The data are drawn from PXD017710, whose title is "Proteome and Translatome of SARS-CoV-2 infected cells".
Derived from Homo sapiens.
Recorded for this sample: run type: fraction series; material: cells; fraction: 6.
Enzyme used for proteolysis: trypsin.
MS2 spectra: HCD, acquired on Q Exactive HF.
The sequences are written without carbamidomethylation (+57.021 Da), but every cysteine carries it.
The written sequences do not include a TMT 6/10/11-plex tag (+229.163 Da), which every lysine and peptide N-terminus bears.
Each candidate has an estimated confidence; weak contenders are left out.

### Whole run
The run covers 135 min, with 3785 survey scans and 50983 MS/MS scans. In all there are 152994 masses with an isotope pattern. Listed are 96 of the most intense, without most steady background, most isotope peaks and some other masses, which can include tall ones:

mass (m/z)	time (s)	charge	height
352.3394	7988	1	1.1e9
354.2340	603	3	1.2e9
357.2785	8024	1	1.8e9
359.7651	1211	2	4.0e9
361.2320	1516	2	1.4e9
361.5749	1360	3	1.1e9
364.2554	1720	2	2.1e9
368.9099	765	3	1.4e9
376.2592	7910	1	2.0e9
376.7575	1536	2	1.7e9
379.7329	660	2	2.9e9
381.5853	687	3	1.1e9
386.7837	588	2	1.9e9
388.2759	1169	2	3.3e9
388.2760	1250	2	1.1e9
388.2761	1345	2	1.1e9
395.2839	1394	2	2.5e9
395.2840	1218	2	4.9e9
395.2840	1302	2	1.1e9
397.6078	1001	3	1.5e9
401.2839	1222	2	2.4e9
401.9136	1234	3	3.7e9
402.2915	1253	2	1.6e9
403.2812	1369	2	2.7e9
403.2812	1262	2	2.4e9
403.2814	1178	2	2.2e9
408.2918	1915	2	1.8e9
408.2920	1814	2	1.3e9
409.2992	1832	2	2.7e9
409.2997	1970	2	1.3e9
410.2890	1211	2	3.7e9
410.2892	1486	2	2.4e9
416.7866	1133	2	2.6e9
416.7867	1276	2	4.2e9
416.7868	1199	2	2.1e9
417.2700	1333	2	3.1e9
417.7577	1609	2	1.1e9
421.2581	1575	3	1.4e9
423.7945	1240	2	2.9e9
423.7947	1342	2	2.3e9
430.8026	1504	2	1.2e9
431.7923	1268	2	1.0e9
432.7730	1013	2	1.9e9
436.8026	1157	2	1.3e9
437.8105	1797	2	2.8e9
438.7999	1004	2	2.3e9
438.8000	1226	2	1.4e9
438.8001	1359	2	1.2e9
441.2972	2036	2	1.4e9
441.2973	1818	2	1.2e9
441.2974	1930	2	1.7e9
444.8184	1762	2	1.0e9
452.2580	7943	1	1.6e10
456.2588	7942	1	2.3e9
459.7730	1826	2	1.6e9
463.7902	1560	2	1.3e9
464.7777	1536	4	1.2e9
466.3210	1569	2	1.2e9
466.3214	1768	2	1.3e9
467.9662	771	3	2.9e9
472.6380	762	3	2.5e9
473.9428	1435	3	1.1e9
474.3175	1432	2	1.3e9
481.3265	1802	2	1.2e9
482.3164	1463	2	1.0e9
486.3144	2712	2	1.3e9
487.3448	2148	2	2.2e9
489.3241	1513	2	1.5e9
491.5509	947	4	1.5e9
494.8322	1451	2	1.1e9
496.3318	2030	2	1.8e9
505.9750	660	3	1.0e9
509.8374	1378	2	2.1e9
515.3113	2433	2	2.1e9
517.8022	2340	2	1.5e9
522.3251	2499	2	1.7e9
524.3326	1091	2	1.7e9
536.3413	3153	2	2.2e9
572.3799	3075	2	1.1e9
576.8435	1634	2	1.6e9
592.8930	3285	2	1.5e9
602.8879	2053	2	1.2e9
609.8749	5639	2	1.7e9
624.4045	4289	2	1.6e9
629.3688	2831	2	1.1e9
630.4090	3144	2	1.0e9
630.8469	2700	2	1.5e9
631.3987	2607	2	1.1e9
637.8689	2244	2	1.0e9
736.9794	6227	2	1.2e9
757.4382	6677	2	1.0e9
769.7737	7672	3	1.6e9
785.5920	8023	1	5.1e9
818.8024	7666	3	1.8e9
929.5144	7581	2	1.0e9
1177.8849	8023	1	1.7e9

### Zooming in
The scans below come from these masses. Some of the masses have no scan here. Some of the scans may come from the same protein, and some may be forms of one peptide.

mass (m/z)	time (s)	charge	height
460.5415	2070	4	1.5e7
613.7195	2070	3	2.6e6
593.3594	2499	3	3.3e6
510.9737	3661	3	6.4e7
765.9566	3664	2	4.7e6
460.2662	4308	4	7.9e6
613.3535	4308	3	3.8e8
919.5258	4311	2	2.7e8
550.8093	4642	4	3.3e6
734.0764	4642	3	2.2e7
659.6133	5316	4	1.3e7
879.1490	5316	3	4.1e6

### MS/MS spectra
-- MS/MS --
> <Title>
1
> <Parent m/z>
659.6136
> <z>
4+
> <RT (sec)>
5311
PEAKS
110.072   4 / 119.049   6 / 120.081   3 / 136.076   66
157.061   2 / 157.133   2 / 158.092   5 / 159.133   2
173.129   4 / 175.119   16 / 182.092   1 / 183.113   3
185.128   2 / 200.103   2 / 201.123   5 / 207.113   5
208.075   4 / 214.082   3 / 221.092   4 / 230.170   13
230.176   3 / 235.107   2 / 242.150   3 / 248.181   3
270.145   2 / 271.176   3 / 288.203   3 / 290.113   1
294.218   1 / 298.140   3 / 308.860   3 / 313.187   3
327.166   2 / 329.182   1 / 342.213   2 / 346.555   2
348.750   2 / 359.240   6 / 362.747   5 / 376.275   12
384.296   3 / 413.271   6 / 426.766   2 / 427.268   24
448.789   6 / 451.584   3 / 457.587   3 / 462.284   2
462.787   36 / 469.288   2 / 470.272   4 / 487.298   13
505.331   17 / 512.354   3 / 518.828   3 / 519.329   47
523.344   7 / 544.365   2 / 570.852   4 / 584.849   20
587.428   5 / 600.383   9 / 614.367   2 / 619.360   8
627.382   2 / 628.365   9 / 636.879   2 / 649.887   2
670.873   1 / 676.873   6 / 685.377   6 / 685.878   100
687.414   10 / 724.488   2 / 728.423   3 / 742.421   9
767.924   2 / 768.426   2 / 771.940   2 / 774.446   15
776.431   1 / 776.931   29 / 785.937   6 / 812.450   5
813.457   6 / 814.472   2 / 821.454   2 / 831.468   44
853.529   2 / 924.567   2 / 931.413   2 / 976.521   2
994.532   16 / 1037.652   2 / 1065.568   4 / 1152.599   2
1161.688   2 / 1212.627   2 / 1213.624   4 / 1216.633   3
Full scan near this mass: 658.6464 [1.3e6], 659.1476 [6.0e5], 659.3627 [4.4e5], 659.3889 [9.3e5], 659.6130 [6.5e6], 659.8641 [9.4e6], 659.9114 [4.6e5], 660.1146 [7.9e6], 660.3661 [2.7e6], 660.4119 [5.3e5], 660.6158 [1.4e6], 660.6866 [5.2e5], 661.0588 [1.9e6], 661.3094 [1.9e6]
Possible identities:
- KHEALMSDLSAYGSSIQALR [high]
Identified fragments: b8++ 685.878, immonium Y 136.076, b5++ 519.329, y8+ 831.468, b4++ 462.787, b10-H2O++ 776.931, b3++ 427.268, b6++ 584.849, y9+ 994.532, y1+ 175.119, y7+ 774.446, y4+ 487.298, intact tag 230.170, y6+ 687.414, b7++ 628.365, b9++ 742.421, y5+ 600.383, b7-H2O++ 619.360, b8-H2O++ 676.873, b10++ 785.937, y3+ 359.240, y8-H2O+ 813.457, y1-NH3+ 158.092, b2++ 362.747, internal AY-CO 207.113, internal LS 201.123, b11-H2O++ 812.450, b1+ 587.428, y4-NH3+ 470.272, internal YG 221.092, internal LS-CO 173.129, y10+ 1065.568, immonium H 110.072, y2-NH3+ 271.176, y2+ 288.203, internal LS-H2O 183.113, internal IQA 313.187, b4+++ 308.860, internal IQ 242.150, b8+++ 457.587, y3-NH3+ 342.213, y11+ 1152.599, y4-H2O+ 469.288, b4+ 924.567, y9-H2O+ 976.521, internal AY 235.107, internal AL-CO 157.133, b3+ 853.529, b5+++ 346.555, b2+ 724.488, b5+ 1037.652, b11++ 821.454, internal AL 185.128, internal QA 200.103, internal SIQ 329.182, b1++ 294.218

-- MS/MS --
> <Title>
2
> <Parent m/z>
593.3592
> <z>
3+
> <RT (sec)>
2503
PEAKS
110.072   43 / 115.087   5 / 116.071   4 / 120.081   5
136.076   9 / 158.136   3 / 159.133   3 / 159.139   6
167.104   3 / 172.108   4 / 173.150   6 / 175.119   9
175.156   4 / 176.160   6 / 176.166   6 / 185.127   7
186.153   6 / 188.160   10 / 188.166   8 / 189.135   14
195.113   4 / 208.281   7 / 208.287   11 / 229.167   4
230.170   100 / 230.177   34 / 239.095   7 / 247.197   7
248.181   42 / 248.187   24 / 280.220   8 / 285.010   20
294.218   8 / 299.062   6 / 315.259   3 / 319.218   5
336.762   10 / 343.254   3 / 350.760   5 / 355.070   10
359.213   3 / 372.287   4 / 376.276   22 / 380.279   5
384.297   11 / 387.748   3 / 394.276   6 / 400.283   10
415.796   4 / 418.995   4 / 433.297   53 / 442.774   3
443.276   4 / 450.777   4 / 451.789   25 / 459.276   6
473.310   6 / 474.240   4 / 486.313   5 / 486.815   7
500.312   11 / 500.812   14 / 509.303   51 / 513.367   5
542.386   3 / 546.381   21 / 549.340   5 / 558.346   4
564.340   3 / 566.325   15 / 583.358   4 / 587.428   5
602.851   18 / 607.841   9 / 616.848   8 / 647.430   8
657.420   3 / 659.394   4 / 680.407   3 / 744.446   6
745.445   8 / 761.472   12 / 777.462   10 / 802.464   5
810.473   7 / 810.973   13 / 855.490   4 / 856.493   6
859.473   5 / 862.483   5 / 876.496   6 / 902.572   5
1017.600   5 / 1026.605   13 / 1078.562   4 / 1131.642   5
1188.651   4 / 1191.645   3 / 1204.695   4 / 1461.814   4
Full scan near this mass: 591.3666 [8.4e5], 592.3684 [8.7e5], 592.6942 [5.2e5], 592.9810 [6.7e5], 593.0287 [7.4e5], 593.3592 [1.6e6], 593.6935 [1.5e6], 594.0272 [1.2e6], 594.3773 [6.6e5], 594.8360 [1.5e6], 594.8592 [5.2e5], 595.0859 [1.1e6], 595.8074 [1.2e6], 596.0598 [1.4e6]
Possible identities:
- KLSDDNTIGK [high]
Identified fragments: intact tag 230.170, y2+ 433.297, b5++ 509.303, b4++ 451.789, y1+ 376.276, y3+ 546.381, b6++ 566.325, y5+ 761.472, b7-H2O++ 607.841, b7++ 616.848, y4+ 647.430, b1++ 294.218, y6+ 876.496, y5-NH3+ 744.446, b3++ 394.276, b2++ 350.760, b5+ 1017.600, b4+ 902.572, b1+ 587.428, y6-NH3+ 859.473, b6+ 1131.642, y8+ 1078.562, b4-NH3++ 443.276, y9+ 1191.645

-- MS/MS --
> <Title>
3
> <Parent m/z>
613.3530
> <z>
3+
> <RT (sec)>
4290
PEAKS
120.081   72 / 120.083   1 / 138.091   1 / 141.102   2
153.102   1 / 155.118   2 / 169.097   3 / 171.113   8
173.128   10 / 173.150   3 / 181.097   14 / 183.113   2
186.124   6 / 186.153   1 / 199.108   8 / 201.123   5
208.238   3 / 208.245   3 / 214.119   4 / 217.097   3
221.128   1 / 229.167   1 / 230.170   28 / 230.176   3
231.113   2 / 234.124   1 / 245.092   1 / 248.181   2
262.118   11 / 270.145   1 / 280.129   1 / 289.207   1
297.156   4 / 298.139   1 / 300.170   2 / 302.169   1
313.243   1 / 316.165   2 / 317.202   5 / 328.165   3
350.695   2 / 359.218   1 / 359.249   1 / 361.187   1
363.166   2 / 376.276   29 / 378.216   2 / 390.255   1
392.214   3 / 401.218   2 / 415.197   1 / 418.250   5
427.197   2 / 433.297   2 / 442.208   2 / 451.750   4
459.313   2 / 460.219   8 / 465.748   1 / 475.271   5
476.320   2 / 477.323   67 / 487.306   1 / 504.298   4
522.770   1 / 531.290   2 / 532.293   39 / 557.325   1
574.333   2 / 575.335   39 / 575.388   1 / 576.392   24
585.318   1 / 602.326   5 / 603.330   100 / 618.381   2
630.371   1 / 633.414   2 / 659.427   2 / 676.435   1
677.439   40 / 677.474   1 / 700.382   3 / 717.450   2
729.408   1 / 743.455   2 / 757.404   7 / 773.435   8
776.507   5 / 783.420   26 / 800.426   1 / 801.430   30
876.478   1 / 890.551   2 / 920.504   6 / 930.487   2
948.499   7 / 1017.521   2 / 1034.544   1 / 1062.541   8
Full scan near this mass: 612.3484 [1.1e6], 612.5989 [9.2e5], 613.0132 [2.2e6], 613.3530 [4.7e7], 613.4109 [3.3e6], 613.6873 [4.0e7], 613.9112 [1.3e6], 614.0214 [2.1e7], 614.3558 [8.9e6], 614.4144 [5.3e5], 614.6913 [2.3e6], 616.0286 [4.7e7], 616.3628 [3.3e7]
Possible identities:
- STGGAPTFNVTVTK [high]
Identified fragments: b5+ 603.330, immonium F 120.081, y2+ 477.323, y4+ 677.439, a5+ 575.335, b4+ 532.293, b7+ 801.430, y1+ 376.276, intact tag 230.170, b7-H2O+ 783.420, y3+ 576.392, internal PT-H2O 181.097, internal FN 262.118, internal VT-CO 173.128, internal PTFN 460.219, internal PT 199.108, b9+ 1062.541, a7+ 773.435, internal PT-CO 171.113, b8+ 948.499, internal NV-CO 186.124, a8+ 920.504, b1+ 317.202, b2+ 418.250, b3+ 475.271, y5+ 776.507, internal VT 201.123, a4+ 504.298, internal NV 214.119, b6+ 700.382, internal AP 169.097, y2-H2O+ 459.313, y6+ 890.551, y4-H2O+ 659.427, b8-H2O+ 930.487, internal VT-H2O 183.113, internal TFN 363.166, internal AP-CO 141.102, a9+ 1034.544, b5-H2O+ 585.318, internal APT 270.145, a1+ 289.207, a2+ 390.255, internal FN-CO 234.124, y1-NH3+ 359.249, internal TVT 302.169, internal FNV 361.187

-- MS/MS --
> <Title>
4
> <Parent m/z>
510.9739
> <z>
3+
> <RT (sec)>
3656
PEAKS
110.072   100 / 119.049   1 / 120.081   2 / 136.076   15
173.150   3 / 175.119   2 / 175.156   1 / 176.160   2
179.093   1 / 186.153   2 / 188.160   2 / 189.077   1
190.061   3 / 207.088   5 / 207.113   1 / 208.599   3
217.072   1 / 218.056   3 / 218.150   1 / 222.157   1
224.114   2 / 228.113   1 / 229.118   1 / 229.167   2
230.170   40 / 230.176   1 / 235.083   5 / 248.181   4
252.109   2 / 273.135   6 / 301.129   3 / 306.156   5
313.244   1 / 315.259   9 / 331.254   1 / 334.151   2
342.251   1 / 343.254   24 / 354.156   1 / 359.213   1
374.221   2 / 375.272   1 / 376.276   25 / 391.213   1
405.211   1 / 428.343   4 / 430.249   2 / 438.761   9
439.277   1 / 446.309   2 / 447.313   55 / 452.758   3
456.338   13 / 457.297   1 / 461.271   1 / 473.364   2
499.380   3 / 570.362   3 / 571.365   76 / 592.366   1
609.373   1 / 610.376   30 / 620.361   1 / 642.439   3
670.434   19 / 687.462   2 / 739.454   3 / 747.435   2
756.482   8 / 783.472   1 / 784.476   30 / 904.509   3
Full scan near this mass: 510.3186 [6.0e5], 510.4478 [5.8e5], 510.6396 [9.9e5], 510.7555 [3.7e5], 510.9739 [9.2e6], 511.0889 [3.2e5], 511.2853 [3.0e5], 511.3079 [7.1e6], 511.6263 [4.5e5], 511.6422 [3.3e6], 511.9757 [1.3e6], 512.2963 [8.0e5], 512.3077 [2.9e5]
Possible identities:
- LIDVNHYAK [high]
Identified fragments: immonium H 110.072, b3+ 571.365, y2+ 447.313, intact tag 230.170, y3+ 610.376, b5+ 784.476, y1+ 376.276, b1+ 343.254, b4+ 670.434, immonium Y 136.076, b2+ 456.338, a1+ 315.259, a5+ 756.482, internal HY-CO 273.135, a2+ 428.343, b6-NH3+ 904.509, a4+ 642.439, b6-NH3++ 452.758, internal HY 301.129, y4+ 747.435, internal NH 252.109, y4++ 374.221, internal NH-CO 224.114, internal ID 229.118, b6++ 461.271, y3-H2O+ 592.366

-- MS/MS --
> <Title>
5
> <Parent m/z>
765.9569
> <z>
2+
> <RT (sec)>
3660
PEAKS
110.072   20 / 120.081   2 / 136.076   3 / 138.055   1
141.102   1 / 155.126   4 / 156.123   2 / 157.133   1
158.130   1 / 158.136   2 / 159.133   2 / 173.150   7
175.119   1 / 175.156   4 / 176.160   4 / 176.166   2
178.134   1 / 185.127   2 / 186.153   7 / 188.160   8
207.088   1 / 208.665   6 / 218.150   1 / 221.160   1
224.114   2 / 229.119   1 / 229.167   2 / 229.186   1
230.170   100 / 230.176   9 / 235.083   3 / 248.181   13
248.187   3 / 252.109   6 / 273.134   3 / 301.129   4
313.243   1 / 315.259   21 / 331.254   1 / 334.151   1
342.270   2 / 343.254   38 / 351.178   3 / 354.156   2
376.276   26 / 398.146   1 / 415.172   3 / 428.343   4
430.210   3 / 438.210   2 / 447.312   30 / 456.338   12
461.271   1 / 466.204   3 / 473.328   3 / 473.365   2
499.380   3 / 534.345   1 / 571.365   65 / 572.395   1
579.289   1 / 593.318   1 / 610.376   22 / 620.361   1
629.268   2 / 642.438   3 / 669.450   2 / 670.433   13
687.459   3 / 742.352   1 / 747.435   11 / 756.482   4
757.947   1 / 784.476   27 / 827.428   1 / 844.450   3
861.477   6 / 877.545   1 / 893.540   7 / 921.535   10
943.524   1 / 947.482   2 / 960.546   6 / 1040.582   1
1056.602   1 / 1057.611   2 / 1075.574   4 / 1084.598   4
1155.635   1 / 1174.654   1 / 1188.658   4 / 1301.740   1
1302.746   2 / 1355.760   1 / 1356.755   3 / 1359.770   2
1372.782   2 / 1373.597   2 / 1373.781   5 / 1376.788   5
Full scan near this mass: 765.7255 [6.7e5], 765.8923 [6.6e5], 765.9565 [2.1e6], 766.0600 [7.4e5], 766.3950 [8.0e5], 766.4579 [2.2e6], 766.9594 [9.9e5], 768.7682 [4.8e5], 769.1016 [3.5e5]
Same neutral mass as scan 4, at another charge and at about the same time. Recurring here: scan 4's b3+, b4+, b5+, b6++, y1+, y2+, y3+ and y4+.
Possible identities:
- LIDVNHYAK [high]
Identified fragments: intact tag 230.170, b3+ 571.365, b1+ 343.254, y2+ 447.312, b5+ 784.476, y1+ 376.276, y3+ 610.376, a1+ 315.259, immonium H 110.072, b4+ 670.433, b2+ 456.338, y4+ 747.435, b6+ 921.535, a6+ 893.540, y5+ 861.477, y6+ 960.546, internal NH 252.109, a2+ 428.343, b7+ 1084.598, a5+ 756.482, internal HY 301.129, y7+ 1075.574, y8+ 1188.658, internal VNH 351.178, internal DVNH 466.204, y5-NH3+ 844.450, internal NHY 415.172, internal HY-CO 273.134, a4+ 642.438, immonium Y 136.076, internal NH-CO 224.114, a7+ M+1 1057.611, b8+ 1155.635, a7+ 1056.602, b6++ 461.271, y6-NH3+ 943.524, internal ID 229.119

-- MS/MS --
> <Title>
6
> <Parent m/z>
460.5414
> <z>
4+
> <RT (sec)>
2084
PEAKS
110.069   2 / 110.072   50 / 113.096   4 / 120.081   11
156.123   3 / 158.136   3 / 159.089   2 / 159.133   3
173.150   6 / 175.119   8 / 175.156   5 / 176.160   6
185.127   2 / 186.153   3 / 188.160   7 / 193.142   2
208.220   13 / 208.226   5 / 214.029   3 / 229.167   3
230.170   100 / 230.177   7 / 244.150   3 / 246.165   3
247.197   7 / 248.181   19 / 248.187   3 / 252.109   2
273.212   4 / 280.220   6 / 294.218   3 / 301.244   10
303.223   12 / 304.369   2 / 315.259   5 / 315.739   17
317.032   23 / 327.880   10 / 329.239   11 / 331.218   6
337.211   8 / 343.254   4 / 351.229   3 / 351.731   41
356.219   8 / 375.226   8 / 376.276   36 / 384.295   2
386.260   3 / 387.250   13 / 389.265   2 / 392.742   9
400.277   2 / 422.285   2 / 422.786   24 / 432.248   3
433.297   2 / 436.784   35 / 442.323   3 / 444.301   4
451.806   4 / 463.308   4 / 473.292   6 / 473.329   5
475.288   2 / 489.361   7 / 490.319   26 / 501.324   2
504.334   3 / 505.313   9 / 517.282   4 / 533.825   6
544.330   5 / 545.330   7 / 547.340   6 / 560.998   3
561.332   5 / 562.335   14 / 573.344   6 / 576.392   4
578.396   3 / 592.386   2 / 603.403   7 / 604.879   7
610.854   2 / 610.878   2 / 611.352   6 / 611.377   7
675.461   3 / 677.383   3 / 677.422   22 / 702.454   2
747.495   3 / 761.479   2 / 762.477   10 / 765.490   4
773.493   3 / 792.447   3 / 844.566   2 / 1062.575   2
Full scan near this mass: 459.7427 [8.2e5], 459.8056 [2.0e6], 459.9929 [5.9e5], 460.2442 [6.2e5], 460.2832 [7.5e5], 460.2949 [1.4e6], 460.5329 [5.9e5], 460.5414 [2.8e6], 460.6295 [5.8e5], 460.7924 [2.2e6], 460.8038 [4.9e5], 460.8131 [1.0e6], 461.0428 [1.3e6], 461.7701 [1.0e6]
Possible identities:
- KEGVHGGLINK [high]
Identified fragments: intact tag 230.170, immonium H 110.072, y1+ 376.276, b4++ 436.784, y2+ 490.319, b7++ 562.335, b3++ 387.250, b5++ 505.313, b6+++ 356.219, b5+++ 337.211, b7+++ 375.226, y3+ 603.403, b6++ 533.825, y2-NH3+ 473.292, b3+ 773.493, b1++ 294.218, internal HGG 252.109

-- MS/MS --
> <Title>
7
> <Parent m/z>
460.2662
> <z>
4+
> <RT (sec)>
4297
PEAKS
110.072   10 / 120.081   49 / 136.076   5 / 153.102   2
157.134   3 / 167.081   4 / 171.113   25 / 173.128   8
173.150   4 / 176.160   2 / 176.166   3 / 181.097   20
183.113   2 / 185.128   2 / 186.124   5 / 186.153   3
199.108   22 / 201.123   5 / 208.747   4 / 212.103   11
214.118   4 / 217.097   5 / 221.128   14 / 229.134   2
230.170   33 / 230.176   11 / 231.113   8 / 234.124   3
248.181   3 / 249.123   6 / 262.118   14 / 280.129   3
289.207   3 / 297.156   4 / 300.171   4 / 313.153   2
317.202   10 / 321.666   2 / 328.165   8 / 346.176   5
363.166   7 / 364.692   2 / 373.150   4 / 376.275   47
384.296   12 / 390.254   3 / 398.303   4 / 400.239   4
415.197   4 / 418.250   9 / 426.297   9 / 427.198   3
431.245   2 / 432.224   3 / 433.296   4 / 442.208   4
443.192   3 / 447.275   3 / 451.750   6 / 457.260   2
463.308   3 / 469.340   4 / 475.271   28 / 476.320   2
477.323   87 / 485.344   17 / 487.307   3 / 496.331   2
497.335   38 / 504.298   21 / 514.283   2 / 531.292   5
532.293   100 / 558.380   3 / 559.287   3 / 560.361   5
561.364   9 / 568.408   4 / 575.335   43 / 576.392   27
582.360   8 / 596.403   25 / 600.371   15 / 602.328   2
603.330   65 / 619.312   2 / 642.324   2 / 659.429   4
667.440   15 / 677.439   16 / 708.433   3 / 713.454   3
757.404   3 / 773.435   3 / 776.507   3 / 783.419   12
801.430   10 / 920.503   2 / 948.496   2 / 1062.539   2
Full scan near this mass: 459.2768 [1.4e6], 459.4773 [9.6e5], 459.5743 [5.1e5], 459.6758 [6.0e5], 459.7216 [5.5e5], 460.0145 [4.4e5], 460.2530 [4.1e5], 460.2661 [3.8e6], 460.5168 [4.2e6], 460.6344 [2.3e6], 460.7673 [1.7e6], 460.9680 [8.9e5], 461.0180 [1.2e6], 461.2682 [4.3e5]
Same neutral mass as scan 3, at another charge and at about the same time. Recurring here: scan 3's b7+, b8+, b9+, y1+, y2+, y3+, y4+ and y5+.
Possible identities:
- STGGAPTFNVTVTK [high]
Identified fragments: b4+ 532.293, y2+ 477.323, b5+ 603.330, immonium F 120.081, y1+ 376.275, a5+ 575.335, intact tag 230.170, b3+ 475.271, y3+ 576.392, internal PT-CO 171.113, internal PT 199.108, a4+ 504.298, internal PT-H2O 181.097, y4+ 677.439, internal TF-CO 221.128, internal FN 262.118, b7-H2O+ 783.419, b7+ 801.430, b1+ 317.202, b2+ 418.250, internal VT-CO 173.128, internal PTF-H2O 328.165, internal TF-H2O 231.113, internal TFN 363.166, internal TF 249.123, internal NV-CO 186.124, internal VT 201.123, internal PTF 346.176, internal NV 214.118, y4-H2O+ 659.429, b2-H2O+ 400.239, internal FN-CO 234.124, a1+ 289.207, y3-H2O+ 558.380, a2+ 390.254, a3+ 447.275, a7+ 773.435, internal PTFNV 559.287, y5+ 776.507, internal VT-H2O 183.113, b8+ 948.496, b3-H2O+ 457.260, b9+ 1062.539, a8+ 920.503, b4-H2O+ 514.283

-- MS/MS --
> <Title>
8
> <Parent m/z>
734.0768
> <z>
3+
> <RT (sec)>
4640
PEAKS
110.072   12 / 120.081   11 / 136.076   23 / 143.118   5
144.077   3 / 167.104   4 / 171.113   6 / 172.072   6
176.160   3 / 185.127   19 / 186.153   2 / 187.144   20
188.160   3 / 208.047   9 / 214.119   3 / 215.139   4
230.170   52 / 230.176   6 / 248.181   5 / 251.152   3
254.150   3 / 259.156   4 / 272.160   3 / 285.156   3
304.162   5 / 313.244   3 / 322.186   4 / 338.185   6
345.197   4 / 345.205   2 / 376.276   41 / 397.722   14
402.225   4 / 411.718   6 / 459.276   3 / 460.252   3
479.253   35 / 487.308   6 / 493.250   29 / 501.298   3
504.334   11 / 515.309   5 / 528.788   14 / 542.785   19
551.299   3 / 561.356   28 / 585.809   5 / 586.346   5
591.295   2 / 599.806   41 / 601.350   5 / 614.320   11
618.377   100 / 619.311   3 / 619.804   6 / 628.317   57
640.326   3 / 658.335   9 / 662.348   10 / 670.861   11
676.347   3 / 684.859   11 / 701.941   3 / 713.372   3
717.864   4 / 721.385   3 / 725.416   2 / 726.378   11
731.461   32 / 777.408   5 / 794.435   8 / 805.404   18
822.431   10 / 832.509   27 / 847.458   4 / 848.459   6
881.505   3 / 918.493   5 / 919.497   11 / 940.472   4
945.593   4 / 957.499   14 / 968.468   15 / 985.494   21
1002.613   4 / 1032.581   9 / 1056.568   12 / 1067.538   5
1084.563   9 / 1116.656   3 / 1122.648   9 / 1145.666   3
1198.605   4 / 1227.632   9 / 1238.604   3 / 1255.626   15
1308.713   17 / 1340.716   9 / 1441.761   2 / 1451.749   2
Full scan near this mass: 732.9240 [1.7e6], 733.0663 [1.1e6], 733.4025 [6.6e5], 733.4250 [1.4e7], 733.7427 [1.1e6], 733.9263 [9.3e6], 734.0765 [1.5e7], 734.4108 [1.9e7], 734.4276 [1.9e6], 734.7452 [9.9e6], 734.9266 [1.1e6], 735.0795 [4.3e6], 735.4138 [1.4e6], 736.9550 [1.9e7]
Possible identities:
- DRSSFYVNGLTLGGQK [high]
Identified fragments: y4+ 618.377, b9++ 628.317, intact tag 230.170, b8++ 599.806, y1+ 376.276, y5+ 731.461, b6++ 493.250, y3+ 561.356, y6+ 832.509, immonium Y 136.076, b6+ 985.494, internal LT-CO 187.144, b7++ 542.785, b5-NH3+ 805.404, b6-NH3+ 968.468, b9+ 1255.626, a6+ 957.499, a7+ 1056.568, b11-H2O++ 726.378, immonium F 120.081, y2+ 504.334, b10++ 684.859, b5+ 822.431, a9+ 1227.632, b4-NH3+ 658.335, b7+ 1084.563, a5+ 794.435, b5++ 411.718, internal GL 171.113, b9-NH3++ 619.804, y2-NH3+ 487.308, internal NG 172.072, b4++ 338.185, b7-NH3+ 1067.538, internal GL-CO 143.118, y4-NH3+ 601.350, internal LT 215.139, b1+ 345.197, y8+ 1002.613, b8+ 1198.605, y7+ 945.593, internal GLT-H2O 254.150, y9+ 1116.656, internal VN 214.119, internal NGL 285.156, b9-NH3+ 1238.604, b2+ 501.298, b9-H2O++ 619.311, b10-NH3++ 676.347, b2++ 251.152, internal NG-CO 144.077, internal GLT 272.160, b8-NH3++ 591.295, b11-H2O+ 1451.749

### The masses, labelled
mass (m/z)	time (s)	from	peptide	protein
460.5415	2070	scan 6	KEGVHGGLINK	PFN1
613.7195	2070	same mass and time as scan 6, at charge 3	KEGVHGGLINK	PFN1
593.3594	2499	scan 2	KLSDDNTIGK	SPTAN1
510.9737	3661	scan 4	LIDVNHYAK	SPTAN1
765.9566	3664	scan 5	LIDVNHYAK	SPTAN1
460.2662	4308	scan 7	STGGAPTFNVTVTK	PFN1
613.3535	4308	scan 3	STGGAPTFNVTVTK	PFN1
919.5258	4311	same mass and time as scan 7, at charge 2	STGGAPTFNVTVTK	PFN1
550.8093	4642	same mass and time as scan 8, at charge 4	DRSSFYVNGLTLGGQK	PFN1
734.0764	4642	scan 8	DRSSFYVNGLTLGGQK	PFN1
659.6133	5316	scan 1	KHEALMSDLSAYGSSIQALR	SPTAN1
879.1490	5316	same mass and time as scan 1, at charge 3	KHEALMSDLSAYGSSIQALR	SPTAN1

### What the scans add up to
- Scans 1, 2, 4 and 5: 3 peptides of Spectrin alpha chain, non-erythrocytic 1 (SPTAN1, Q13813). These scans cover residues 638-646, 931-950 and 1829-1838 of its 2472 residues.
- Scans 3, 6, 7 and 8: 3 peptides of Profilin-1 (PFN1, P07737). These scans cover residues 55-70, 92-105 and 116-126 of its 140 residues.